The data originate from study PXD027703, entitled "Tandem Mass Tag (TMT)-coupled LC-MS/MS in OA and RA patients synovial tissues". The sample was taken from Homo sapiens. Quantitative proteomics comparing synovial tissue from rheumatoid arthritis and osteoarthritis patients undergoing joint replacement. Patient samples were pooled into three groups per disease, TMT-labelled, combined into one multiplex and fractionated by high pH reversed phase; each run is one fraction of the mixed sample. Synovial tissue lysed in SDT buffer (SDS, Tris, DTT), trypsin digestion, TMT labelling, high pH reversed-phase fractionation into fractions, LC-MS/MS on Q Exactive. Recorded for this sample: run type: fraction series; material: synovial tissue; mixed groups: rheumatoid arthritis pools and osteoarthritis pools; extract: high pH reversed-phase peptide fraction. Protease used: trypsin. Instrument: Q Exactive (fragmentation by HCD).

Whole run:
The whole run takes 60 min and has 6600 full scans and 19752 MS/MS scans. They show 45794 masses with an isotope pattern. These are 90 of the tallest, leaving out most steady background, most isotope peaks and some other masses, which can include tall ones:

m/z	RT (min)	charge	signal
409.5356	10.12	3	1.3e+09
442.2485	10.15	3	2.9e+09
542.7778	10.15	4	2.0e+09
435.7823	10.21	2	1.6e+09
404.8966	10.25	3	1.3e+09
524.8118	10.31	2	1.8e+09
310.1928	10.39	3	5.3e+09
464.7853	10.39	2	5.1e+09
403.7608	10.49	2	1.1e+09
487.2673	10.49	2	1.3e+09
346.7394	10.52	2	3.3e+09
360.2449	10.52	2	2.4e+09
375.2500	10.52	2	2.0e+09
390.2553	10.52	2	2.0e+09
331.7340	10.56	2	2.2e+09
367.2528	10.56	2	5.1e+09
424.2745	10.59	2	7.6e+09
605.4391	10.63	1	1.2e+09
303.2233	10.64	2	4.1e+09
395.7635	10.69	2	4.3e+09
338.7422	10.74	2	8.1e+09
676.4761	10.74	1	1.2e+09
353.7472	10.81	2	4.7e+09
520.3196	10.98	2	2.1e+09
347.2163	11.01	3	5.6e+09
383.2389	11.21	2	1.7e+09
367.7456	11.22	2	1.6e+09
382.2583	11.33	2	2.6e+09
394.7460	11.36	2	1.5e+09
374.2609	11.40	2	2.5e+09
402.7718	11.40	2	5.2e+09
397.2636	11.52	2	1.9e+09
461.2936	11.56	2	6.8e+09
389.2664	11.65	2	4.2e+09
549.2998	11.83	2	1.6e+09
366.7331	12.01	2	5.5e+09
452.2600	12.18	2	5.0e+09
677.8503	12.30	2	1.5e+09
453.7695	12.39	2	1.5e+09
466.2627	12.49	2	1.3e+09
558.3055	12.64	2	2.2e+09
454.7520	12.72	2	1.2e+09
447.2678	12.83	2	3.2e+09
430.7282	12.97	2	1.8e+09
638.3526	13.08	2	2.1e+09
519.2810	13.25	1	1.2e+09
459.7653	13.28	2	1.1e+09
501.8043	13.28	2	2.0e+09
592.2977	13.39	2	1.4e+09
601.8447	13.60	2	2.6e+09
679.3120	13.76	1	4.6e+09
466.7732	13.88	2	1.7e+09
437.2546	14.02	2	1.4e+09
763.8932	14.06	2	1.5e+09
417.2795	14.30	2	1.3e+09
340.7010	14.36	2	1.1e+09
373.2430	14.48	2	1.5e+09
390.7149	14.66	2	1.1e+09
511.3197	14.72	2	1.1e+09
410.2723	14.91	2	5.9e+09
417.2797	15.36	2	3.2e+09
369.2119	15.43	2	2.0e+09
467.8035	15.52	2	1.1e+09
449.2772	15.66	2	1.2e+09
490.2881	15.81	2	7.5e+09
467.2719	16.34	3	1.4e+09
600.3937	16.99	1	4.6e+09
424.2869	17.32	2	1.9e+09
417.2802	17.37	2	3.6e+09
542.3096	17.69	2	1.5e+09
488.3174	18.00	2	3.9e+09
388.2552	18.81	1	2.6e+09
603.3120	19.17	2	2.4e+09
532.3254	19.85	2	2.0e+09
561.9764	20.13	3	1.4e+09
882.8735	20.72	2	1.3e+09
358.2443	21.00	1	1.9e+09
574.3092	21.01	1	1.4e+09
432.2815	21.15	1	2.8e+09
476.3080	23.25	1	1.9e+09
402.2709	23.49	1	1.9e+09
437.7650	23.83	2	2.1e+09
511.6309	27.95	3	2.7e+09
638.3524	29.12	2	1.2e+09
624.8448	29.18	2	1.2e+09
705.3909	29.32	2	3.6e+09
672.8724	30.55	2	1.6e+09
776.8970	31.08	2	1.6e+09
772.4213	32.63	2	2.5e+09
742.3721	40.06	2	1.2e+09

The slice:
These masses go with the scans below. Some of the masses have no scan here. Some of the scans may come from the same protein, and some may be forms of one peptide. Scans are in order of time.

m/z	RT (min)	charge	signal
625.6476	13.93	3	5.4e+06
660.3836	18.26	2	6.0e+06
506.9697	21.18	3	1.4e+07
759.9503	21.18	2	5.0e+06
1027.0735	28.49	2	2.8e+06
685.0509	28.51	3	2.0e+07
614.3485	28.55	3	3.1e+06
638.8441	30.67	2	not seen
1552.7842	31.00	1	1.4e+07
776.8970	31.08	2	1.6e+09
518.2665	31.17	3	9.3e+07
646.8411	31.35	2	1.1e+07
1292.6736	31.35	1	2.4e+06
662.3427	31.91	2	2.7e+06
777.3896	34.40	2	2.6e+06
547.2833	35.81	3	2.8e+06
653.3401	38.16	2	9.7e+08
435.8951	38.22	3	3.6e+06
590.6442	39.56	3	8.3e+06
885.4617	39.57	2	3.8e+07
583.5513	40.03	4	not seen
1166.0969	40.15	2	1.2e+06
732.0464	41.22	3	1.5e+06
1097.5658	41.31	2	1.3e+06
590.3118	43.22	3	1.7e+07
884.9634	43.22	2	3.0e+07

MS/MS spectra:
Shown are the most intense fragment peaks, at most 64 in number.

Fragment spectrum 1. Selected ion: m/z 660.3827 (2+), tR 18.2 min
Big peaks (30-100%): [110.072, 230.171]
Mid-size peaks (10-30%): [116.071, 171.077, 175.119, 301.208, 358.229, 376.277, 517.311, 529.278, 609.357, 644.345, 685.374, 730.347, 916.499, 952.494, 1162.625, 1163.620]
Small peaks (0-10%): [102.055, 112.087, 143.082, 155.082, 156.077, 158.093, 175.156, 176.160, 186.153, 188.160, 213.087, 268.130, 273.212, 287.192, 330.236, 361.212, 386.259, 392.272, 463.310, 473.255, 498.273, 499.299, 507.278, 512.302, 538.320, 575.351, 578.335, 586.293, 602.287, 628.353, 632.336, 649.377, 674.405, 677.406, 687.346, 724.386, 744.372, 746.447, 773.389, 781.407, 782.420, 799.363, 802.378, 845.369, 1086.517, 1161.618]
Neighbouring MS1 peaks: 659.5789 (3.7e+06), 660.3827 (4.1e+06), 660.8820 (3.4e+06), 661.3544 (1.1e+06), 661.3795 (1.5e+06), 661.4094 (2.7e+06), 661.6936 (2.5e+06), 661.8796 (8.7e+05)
Peak annotations:
ion	m/z
y1	376.277
y2	463.310
b1	358.229
b4	744.372
y6-NH3^2+	473.255
a1	330.236
immonium E	102.055
tag ion	230.171
First choice: (tmt)-QQEEISK(tmt) 90%

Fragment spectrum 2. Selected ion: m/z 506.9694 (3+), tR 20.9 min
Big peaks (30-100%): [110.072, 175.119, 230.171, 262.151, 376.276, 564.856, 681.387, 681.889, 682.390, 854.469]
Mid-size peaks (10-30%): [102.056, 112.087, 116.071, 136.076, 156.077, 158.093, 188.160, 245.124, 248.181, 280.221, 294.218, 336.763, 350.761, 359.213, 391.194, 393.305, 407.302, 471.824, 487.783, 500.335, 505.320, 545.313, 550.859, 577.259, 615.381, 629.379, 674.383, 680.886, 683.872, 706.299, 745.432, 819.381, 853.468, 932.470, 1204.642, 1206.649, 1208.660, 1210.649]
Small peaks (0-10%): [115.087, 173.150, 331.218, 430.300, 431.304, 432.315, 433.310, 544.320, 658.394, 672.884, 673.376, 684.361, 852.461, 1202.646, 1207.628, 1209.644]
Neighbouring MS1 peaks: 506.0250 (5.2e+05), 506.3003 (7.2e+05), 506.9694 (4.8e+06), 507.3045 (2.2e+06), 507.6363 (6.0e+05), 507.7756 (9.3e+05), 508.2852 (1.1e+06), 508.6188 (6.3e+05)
Peak annotations:
ion	m/z
y1	175.119
y2	262.151
y3	391.194
y5	577.259
y6	706.299
y7	819.381
y8	932.470
b1^2+	294.218
b2^2+	350.761
b3^2+	407.302
b4^2+	471.824
b5^2+	500.335
b6^2+	564.856
b7^2+	629.379
y1-NH3	158.093
y2-NH3	245.124
immonium E	102.056
immonium R-NH3	112.087
tag ion	230.171
First choice: (tmt)-K(tmt)LLEGEESR 99%

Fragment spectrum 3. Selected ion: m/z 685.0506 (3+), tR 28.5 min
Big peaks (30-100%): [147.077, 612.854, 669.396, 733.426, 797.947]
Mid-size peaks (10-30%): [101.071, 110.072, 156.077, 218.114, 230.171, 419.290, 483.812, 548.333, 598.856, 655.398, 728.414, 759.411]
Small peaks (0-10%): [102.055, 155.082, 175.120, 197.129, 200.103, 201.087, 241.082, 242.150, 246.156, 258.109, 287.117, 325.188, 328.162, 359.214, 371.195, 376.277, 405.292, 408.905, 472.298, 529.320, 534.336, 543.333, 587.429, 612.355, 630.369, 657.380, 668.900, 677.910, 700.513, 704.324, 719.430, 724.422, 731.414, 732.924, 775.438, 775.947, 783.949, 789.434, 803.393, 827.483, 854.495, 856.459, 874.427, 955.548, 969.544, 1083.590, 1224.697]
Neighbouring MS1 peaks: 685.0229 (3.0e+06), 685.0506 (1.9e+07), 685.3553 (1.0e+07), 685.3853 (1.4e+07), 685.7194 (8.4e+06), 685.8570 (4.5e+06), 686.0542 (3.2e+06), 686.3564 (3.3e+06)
Peak annotations:
ion	m/z
y1	147.077
y2	218.114
b1	587.429
b2	700.513
b3^2+	419.290
b4^2+	483.812
b5^2+	548.333
b6	1224.697
b6^2+	612.854
b7^2+	669.396
b8^2+	733.426
b9^2+	797.947
b10^2+	854.495
y2-H2O	200.103
y2-NH3	201.087
y3-H2O	328.162
b8-H2O^2+	724.422
b9-NH3^2+	789.434
int. IQ	242.150
int. QE	258.109
int. EIQ	371.195
immonium Q	101.071
immonium E	102.055
immonium H	110.072
tag ion	230.171
First choice: (tmt)-K(tmt)LHEEEIQELQAQ 99%

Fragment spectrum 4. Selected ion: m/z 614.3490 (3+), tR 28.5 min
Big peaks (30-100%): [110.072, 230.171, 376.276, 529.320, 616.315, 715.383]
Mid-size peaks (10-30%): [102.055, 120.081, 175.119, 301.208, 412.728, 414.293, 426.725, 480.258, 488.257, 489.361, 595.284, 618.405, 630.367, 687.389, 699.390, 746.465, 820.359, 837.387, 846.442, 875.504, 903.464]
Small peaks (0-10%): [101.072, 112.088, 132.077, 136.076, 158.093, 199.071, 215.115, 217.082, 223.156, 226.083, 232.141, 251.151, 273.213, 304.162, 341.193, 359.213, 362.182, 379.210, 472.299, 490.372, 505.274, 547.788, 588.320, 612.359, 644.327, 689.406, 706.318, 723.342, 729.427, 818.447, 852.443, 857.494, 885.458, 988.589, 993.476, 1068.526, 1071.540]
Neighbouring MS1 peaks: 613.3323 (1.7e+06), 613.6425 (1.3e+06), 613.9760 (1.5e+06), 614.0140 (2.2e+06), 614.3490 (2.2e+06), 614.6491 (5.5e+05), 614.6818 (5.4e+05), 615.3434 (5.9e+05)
Peak annotations:
ion	m/z
y1	376.276
y2	489.361
y3	618.405
y4	746.465
y5	875.504
y6	988.589
b1	359.213
b2	488.257
b3	616.315
b4	715.383
b5	852.443
b5^2+	426.725
b7^2+	547.788
y5-H2O	857.494
a3	588.320
a4	687.389
int. HL-CO	223.156
int. HL	251.151
immonium Q	101.072
immonium E	102.055
immonium H	110.072
tag ion	230.171
First choice: (tmt)-EEQVHLEQEIK(tmt) picked at isotope +1 99%

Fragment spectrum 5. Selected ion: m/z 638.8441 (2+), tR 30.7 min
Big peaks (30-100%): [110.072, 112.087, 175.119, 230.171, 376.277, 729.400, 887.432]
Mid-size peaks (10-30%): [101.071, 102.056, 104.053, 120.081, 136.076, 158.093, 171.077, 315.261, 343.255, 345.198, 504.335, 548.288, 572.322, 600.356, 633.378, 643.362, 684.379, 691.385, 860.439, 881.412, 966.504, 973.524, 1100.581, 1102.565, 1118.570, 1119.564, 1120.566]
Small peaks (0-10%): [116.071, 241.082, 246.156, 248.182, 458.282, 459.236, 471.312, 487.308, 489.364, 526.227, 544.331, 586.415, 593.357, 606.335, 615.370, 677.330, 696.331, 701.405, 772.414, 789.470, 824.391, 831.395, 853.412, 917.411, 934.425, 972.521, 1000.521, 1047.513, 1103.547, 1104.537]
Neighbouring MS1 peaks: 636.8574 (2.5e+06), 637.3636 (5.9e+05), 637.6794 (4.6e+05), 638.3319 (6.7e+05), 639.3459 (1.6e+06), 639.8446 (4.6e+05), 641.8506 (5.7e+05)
Peak annotations:
ion	m/z
y1	175.119
y4	548.288
y5	677.330
y7	934.425
b1	343.255
b2	471.312
b3	600.356
b4	729.400
b5	860.439
b6	973.524
b7	1102.565
y1-NH3	158.093
y7-NH3	917.411
a1	315.261
a4	701.405
immonium Q	101.071
immonium E	102.056
immonium M	104.053
immonium R-NH3	112.087
tag ion	230.171
First choice: (tmt)-LQEEMLQ(deam)R 99%

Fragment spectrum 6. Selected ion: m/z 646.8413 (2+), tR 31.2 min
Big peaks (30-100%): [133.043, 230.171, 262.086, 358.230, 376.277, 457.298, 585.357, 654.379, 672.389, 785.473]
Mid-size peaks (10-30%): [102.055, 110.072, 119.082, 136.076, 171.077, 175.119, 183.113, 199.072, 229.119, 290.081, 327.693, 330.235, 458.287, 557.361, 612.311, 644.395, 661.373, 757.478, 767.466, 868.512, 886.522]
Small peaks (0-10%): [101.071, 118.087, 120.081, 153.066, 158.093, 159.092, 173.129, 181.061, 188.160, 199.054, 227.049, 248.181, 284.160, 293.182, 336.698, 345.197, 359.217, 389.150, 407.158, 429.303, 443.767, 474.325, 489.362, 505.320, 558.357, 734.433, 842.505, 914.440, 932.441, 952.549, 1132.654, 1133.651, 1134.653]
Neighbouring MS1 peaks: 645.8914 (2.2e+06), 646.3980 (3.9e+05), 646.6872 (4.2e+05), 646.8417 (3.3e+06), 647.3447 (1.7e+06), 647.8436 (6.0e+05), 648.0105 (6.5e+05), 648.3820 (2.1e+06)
Peak annotations:
ion	m/z
y1	118.087
y3	407.158
b1	358.230
b2	457.298
b3	585.357
b4	672.389
b5	785.473
b6	886.522
y2-H2O	229.119
y3-H2O	389.150
b4-H2O	654.379
b5-H2O	767.466
b6-H2O	868.512
a1	330.235
a2	429.303
a3	557.361
a4	644.395
a5	757.478
int. TC(cam)	262.086
int. C(cam)E	290.081
immonium Q	101.071
immonium E	102.055
immonium C(cam)	133.043
tag ion	230.171
First choice: (tmt)-QVQSLTC(cam)EV 99%

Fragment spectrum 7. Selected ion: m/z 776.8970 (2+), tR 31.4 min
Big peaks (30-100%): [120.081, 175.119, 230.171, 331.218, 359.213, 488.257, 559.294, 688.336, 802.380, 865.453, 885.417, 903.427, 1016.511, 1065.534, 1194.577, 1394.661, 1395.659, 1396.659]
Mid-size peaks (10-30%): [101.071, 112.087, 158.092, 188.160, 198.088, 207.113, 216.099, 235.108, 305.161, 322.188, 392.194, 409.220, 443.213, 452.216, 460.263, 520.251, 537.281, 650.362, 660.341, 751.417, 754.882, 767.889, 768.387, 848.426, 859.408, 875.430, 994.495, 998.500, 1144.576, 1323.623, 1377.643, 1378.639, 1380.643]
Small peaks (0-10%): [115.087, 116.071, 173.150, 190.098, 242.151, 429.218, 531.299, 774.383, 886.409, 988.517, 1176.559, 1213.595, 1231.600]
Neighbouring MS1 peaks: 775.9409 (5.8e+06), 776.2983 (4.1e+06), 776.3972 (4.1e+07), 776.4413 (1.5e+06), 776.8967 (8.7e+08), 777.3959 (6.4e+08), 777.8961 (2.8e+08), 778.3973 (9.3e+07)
Peak annotations:
ion	m/z
y1	175.119
y2	322.188
y3	409.220
y4	537.281
y5	650.362
y6	751.417
y7	865.453
y8	994.495
y9	1065.534
y10	1194.577
b1	359.213
b2	488.257
b3	559.294
b4	688.336
b5	802.380
b6	903.427
b7	1016.511
b8	1144.576
b9	1231.600
y1-NH3	158.092
y2-NH3	305.161
y3-NH3	392.194
y4-NH3	520.251
y7-NH3	848.426
y10-H2O	1176.559
b6-H2O	885.417
b7-H2O	998.500
b9-H2O	1213.595
a1	331.218
a2	460.263
a3	531.299
a4	660.341
a5	774.383
a6	875.430
a7	988.517
precursor-H2O^2+	767.889
precursor-NH3^2+	768.387
int. NT-H2O	198.088
int. SF-CO	207.113
int. NT	216.099
int. SF	235.108
int. LQ	242.151
immonium Q	101.071
immonium R-NH3	112.087
immonium F	120.081
tag ion	230.171
First choice: (tmt)-EEAENTLQSFR 99%

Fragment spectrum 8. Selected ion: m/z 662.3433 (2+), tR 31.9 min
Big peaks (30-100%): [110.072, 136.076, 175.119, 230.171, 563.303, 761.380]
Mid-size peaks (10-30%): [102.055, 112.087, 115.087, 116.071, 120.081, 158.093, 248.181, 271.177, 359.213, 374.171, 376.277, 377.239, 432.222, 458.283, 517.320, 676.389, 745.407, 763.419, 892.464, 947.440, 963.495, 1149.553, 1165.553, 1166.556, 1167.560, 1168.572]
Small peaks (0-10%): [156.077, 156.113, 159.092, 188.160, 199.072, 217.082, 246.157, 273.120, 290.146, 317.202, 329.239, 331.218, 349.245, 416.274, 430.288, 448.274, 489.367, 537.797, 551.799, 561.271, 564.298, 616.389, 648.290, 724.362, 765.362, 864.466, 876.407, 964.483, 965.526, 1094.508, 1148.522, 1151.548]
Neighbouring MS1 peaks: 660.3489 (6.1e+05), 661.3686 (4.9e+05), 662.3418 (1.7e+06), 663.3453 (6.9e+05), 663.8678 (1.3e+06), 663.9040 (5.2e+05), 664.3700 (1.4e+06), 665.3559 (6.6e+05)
Peak annotations:
ion	m/z
y1	175.119
y2	290.146
y4	432.222
y5	561.271
y6	648.290
y7	761.380
y8	876.407
y9	947.440
b1	377.239
b2	448.274
b3	563.303
b4	676.389
b5	763.419
b6	892.464
b7	963.495
b9	1149.553
y1-NH3	158.093
y2-NH3	273.120
b5-H2O	745.407
a1	349.245
a6	864.466
immonium E	102.055
immonium R-NH3	112.087
immonium F	120.081
tag ion	230.171
First choice: (tmt)-FADLSEAAN(deam)R 99%

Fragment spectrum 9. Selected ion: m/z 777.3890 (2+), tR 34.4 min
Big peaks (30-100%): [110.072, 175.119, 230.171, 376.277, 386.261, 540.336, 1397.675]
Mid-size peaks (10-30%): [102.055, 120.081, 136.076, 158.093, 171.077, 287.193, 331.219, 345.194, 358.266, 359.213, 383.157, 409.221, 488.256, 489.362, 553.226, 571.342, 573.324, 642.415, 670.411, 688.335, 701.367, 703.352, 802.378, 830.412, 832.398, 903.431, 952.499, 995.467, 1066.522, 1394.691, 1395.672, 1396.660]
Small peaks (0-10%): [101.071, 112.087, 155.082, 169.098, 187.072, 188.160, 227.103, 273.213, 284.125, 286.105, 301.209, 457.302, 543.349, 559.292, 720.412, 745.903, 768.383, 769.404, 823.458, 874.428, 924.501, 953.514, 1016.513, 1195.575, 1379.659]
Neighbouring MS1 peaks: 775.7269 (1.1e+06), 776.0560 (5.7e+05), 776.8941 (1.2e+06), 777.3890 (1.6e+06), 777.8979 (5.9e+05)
Relative to scan 7, the neutral mass is about 0.98 Da heavier. Recurring here: that scan's b2, b3, b4, b5, b6, b7, y1 and y3. Moved by the same mass: that scan's y8 to 995.467, y9 to 1066.522, y10 to 1195.575.
Peak annotations:
ion	m/z
y1	175.119
y3	409.221
y8	995.467
y9	1066.522
y10	1195.575
b1	359.213
b2	488.256
b3	559.292
b4	688.335
b5	802.378
b6	903.431
b7	1016.513
b10	1379.659
y1-NH3	158.093
a1	331.219
precursor-H2O^2+	768.383
immonium E	102.055
immonium R-NH3	112.087
immonium F	120.081
tag ion	230.171
First choice: (tmt)-EEAENTLQ(deam)SFR 99%

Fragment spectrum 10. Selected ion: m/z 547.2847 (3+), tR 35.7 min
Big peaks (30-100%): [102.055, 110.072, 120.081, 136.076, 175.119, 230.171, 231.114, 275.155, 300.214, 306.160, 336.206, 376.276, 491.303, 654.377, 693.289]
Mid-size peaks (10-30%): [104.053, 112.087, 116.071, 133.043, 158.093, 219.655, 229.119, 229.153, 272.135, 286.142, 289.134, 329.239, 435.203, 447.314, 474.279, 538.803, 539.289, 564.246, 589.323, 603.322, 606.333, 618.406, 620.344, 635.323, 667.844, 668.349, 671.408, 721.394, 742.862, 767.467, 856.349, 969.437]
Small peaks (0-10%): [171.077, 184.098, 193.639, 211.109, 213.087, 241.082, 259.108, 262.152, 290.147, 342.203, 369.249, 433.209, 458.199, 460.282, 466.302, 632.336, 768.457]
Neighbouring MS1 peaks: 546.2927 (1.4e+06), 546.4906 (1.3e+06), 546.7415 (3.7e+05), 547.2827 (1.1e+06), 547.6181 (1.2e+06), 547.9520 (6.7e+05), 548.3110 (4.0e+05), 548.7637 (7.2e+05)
Peak annotations:
ion	m/z
y1	175.119
y2	306.160
y3	435.203
y4	564.246
y5	693.289
y6	856.349
y7	969.437
b1^2+	193.639
b4	671.408
b4^2+	336.206
b6^2+	474.279
b7^2+	538.803
b8^2+	603.322
b9^2+	667.844
y1-NH3	158.093
y2-NH3	289.134
b4-NH3	654.377
b5-NH3	767.467
int. DL	229.119
int. LGD	286.142
immonium E	102.055
immonium M	104.053
immonium R-NH3	112.087
immonium Y	136.076
tag ion	230.171
b9^2+ isotope	668.349
First choice: (tmt)-RLGDLYEEEMR 99%

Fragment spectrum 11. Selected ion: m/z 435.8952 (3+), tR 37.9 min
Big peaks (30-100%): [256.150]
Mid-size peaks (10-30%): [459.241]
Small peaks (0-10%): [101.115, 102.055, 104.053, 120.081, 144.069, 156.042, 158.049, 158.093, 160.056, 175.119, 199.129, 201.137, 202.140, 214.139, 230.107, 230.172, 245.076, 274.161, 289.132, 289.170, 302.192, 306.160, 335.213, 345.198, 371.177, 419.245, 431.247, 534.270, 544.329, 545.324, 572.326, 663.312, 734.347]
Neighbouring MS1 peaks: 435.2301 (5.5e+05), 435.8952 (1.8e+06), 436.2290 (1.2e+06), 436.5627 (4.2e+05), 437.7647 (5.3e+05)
Peak annotations:
ion	m/z
y1	175.119
y2	306.160
y3	419.245
y4	534.270
y5	663.312
y6	734.347
b1	345.198
b2	459.241
b3	572.326
y1-NH3	158.093
y2-NH3	289.132
a2	431.247
a3	544.329
immonium E	102.055
immonium M	104.053
tag ion	230.172
First choice: (tmt)-DNLAEDIMR 99%

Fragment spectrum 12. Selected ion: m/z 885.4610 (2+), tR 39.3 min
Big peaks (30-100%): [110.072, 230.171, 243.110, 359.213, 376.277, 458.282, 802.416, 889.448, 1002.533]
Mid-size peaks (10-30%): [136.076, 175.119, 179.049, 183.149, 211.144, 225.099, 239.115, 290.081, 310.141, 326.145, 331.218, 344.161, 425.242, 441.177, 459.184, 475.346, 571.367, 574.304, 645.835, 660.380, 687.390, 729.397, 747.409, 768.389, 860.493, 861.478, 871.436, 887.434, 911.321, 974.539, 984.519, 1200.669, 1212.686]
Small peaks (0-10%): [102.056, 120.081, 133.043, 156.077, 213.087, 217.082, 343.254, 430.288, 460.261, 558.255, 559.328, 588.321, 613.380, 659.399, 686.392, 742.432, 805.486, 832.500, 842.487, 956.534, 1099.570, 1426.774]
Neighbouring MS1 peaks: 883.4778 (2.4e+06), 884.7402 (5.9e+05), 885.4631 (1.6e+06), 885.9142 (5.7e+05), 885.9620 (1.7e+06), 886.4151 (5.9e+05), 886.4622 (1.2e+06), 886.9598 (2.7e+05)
Peak annotations:
ion	m/z
y2	243.110
y3	344.161
y4	459.184
y5	558.255
y7	768.389
b1	359.213
b2	460.261
b3	574.304
b4	687.390
b5	802.416
b6	889.448
b7	1002.533
b11	1426.774
y2-H2O	225.099
y3-H2O	326.145
y4-H2O	441.177
b6-H2O	871.436
b7-H2O	984.519
a1	331.218
a7	974.539
int. LP-CO	183.149
int. LP	211.144
int. DT	217.082
int. TH	239.115
int. PLVD	425.242
immonium E	102.056
immonium H	110.072
tag ion	230.171
First choice: (tmt)-ETNLDSLPLVDTHS 99%

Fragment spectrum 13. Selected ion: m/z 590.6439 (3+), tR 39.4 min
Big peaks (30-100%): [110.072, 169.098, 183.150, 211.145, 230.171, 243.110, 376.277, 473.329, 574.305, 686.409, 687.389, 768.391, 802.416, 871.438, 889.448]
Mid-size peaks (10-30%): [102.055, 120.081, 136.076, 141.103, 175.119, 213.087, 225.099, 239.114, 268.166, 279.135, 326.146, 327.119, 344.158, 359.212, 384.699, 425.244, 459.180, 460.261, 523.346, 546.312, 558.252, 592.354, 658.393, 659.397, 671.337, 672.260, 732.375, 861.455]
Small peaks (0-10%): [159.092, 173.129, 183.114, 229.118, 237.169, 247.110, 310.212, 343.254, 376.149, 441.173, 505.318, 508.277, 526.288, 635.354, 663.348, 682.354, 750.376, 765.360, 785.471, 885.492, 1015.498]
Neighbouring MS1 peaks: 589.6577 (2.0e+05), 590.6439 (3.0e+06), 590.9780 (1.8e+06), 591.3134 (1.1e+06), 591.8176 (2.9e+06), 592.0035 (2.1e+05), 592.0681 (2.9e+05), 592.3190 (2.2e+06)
Same neutral mass as scan 12, at another charge and at about the same time. The peaks in common include scan 12's b4, b5, b6, y2, y3, y4, y5 and y7.
Peak annotations:
ion	m/z
y2	243.110
y3	344.158
y4	459.180
y5	558.252
y6	671.337
y7	768.391
y7^2+	384.699
b1	359.212
b2	460.261
b3	574.305
b4	687.389
b5	802.416
b6	889.448
y2-H2O	225.099
y3-H2O	326.146
y4-H2O	441.173
y7-H2O	750.376
b6-H2O	871.438
a3	546.312
a4	659.397
a6	861.455
int. LP-CO	183.150
int. LP	211.145
int. LD	229.118
int. TH	239.114
int. PLV	310.212
int. PLVDT	526.288
int. PLVDTH	663.348
immonium E	102.055
immonium H	110.072
tag ion	230.171
First choice: (tmt)-ETNLDSLPLVDTHS 99%

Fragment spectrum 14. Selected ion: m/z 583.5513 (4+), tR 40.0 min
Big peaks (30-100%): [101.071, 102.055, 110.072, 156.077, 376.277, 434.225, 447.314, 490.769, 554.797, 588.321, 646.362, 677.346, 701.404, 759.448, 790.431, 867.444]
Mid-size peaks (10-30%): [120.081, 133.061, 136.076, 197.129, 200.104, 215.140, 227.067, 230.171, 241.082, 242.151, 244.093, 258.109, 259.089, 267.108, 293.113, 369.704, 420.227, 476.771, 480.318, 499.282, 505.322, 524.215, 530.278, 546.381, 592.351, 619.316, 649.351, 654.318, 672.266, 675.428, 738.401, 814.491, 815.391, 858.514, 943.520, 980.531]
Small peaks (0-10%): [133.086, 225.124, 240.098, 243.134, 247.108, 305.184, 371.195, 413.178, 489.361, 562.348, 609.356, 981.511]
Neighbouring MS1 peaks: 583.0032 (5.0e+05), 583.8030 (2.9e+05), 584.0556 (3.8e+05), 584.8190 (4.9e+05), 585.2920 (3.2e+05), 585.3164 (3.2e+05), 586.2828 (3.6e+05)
Peak annotations:
ion	m/z
y1	156.077
y3	413.178
y5	654.318
b2	480.318
b3	609.356
b3^2+	305.184
b4	738.401
b4^2+	369.704
b5	867.444
b5^2+	434.225
b6	980.531
b6^2+	490.769
b7^2+	554.797
b8^2+	619.316
y2-NH3	267.108
y4-NH3	524.215
int. EIQ	371.195
immonium Q	101.071
immonium E	102.055
immonium H	110.072
tag ion	230.171
First choice: (tmt)-LHEEEIQELQAQIQEQH 99%

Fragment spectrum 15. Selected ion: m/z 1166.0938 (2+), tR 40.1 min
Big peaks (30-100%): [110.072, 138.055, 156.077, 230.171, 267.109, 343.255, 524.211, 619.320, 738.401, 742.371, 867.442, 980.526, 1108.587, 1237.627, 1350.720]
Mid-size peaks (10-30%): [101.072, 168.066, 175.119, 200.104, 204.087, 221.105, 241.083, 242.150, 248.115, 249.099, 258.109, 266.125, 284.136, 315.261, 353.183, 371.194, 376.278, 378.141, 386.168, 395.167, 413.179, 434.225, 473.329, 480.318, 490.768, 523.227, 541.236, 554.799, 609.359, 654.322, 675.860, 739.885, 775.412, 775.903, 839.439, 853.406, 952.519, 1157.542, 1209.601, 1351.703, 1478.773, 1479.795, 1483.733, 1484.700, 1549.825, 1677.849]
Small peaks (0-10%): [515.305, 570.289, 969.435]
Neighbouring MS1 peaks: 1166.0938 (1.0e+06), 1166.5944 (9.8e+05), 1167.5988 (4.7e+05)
Same neutral mass as scan 14, at another charge and at about the same time. The peaks in common include that scan's b3, b4, b5, b6, b8^2+, y1, y3 and y5.
Peak annotations:
ion	m/z
y1	156.077
y2	284.136
y3	413.179
y4	541.236
y5	654.322
b1	343.255
b2	480.318
b3	609.359
b4	738.401
b5	867.442
b6	980.526
b7	1108.587
b8	1237.627
b8^2+	619.320
b9	1350.720
b9^2+	675.860
b10	1478.773
b10^2+	739.885
b11^2+	775.412
b12^2+	839.439
y2-H2O	266.125
y2-NH3	267.109
y3-H2O	395.167
y4-H2O	523.227
y4-NH3	524.211
a1	315.261
int. QA	200.104
int. IQ	242.150
int. QE	258.109
int. EIQ-H2O	353.183
int. EIQ	371.194
int. QEQ	386.168
immonium Q	101.072
immonium H	110.072
tag ion	230.171
First choice: (tmt)-LHEEEIQELQAQIQEQH 99%

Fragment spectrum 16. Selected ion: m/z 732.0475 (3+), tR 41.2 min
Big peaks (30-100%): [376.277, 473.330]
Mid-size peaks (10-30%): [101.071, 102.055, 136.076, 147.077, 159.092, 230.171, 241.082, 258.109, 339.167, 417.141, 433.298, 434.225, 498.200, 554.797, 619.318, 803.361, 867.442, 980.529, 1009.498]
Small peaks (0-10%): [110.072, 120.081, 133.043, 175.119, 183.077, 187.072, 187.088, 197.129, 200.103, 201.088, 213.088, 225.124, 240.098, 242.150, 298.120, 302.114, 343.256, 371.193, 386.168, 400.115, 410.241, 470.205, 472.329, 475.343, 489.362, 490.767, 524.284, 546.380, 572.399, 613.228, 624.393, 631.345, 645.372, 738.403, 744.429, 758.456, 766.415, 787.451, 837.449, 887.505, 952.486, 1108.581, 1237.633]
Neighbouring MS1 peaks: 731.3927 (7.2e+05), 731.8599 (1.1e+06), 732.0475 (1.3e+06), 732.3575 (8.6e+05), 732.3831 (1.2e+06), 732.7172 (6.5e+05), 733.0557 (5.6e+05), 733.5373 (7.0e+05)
Compared with scan 15, the neutral mass is about 137.05 Da lighter. Recurring here: scan 15's b1, b4, b5, b6, b7, b8 and b8^2+.
Peak annotations:
ion	m/z
y1	147.077
b1	343.256
b4	738.403
b5	867.442
b5^2+	434.225
b6	980.529
b6^2+	490.767
b7	1108.581
b7^2+	554.797
b8	1237.633
b8^2+	619.318
y2-H2O	258.109
y3-H2O	386.168
int. EIQ	371.193
immonium Q	101.071
immonium E	102.055
immonium H	110.072
tag ion	230.171
First choice: (tmt)-LHEEEIQELQAQIQEQ 80%; else none of these 20%

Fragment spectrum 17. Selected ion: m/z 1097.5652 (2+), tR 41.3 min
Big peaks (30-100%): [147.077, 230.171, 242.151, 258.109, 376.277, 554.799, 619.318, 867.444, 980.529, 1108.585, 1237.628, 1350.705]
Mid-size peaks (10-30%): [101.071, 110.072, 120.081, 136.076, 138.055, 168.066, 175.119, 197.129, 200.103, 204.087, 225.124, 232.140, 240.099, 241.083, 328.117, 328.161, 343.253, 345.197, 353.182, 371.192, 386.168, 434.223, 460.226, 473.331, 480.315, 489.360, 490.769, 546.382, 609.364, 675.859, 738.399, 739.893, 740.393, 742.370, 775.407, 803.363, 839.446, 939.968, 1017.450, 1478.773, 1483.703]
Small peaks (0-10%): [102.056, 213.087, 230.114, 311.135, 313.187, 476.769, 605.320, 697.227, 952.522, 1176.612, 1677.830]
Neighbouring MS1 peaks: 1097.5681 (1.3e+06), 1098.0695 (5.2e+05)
Against scan 15, this peptide measures about 137.06 Da lighter. The peaks in common include that scan's b8, b8^2+, b9, b9^2+, b10, b10^2+, b11^2+ and b12^2+. Moved by the same mass: scan 15's y2 to 147.077 (y1 here).
Peak annotations:
ion	m/z
y1	147.077
b1	343.253
b2	480.315
b3	609.364
b4	738.399
b5	867.444
b6	980.529
b7	1108.585
b8	1237.628
b8^2+	619.318
b9	1350.705
b9^2+	675.859
b10	1478.773
b10^2+	739.893
b11^2+	775.407
b12^2+	839.446
y2-H2O	258.109
y3-H2O	386.168
int. QA	200.103
int. IQ	242.151
int. LQA	313.187
int. QAQ	328.161
int. EIQ-H2O	353.182
int. EIQ	371.192
immonium Q	101.071
immonium E	102.056
immonium H	110.072
tag ion	230.171
b10^2+ isotope	740.393
First choice: (tmt)-LHEEEIQELQAQIQEQ 99%

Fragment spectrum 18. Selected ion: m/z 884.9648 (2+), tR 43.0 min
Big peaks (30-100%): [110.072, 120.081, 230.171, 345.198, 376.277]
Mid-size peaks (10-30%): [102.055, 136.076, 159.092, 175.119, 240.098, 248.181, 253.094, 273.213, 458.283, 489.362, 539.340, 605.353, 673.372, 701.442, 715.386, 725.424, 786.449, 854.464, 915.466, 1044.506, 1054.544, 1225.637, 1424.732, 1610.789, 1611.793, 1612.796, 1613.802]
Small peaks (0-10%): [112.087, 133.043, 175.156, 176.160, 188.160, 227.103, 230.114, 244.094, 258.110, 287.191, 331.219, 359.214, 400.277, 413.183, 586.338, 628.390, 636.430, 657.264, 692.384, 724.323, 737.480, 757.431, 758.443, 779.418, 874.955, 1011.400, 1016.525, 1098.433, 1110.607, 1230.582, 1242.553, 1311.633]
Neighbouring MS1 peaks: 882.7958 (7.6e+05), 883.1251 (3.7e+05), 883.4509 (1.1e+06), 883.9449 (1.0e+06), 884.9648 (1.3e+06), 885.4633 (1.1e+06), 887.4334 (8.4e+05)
Peak annotations:
ion	m/z
y1	376.277
y2	539.340
y3	725.424
y4	854.464
y6	1054.544
y9	1424.732
b1	345.198
b2	458.283
b3	586.338
b4	715.386
b6	915.466
b7	1044.506
b8	1230.582
immonium E	102.055
immonium Y	136.076
immonium W	159.092
tag ion	230.171
First choice: (tmt)-N(deam)LQEAEEWYK(tmt) 99%

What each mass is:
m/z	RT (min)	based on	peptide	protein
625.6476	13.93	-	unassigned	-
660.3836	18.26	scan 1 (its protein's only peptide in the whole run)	(tmt)-QQEEISK(tmt)	MSR1 (rests on one peptide)
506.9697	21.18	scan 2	(tmt)-K(tmt)LLEGEESR	VIM (or a close relative)
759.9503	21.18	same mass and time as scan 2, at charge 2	(tmt)-K(tmt)LLEGEESR	VIM (or a close relative)
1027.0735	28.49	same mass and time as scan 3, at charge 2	(tmt)-K(tmt)LHEEEIQELQAQ	VIM
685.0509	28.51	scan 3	(tmt)-K(tmt)LHEEEIQELQAQ	VIM
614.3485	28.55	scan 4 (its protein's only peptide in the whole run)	(tmt)-EEQVHLEQEIK(tmt) picked at isotope +1	MSR1 (rests on one peptide)
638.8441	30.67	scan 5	(tmt)-LQEEMLQ(deam)R	VIM
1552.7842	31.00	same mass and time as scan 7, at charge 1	(tmt)-EEAENTLQSFR	VIM
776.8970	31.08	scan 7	(tmt)-EEAENTLQSFR	VIM
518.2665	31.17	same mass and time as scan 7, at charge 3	(tmt)-EEAENTLQSFR	VIM
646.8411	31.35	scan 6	(tmt)-QVQSLTC(cam)EV	VIM
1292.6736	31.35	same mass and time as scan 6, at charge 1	(tmt)-QVQSLTC(cam)EV	VIM
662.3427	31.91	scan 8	(tmt)-FADLSEAAN(deam)R	VIM
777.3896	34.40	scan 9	(tmt)-EEAENTLQ(deam)SFR	VIM
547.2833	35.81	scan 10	(tmt)-RLGDLYEEEMR	VIM
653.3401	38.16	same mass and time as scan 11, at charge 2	(tmt)-DNLAEDIMR	VIM
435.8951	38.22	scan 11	(tmt)-DNLAEDIMR	VIM
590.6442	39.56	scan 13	(tmt)-ETNLDSLPLVDTHS	VIM
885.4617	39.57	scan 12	(tmt)-ETNLDSLPLVDTHS	VIM
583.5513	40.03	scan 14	(tmt)-LHEEEIQELQAQIQEQH	VIM
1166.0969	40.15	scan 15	(tmt)-LHEEEIQELQAQIQEQH	VIM
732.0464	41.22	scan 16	(tmt)-LHEEEIQELQAQIQEQ (uncertain)	VIM, if the peptide is right
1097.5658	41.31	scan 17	(tmt)-LHEEEIQELQAQIQEQ	VIM
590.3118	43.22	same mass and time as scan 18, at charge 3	(tmt)-N(deam)LQEAEEWYK(tmt)	VIM (or a close relative)
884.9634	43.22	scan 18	(tmt)-N(deam)LQEAEEWYK(tmt)	VIM (or a close relative)

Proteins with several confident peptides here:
- Scans 1 and 4: 2 peptides of Macrophage scavenger receptor types I and II (MSR1, P21757). These scans cover residues 208-214 and 231-241 of its 451 residues.
- Scans 2, 3, 5, 6, 7, 8, 9, 10, 11, 12, 13, 14, 15, 17 and 18: 12 peptides of Vimentin (VIM, P08670). These scans cover residues 145-155, 176-184, 189-207, 236-253, 283-292, 295-304, 322-330, 402-410 and 425-438 of its 466 residues. 2 of the peptides could also come from a close relative. Scan 16 may belong here too.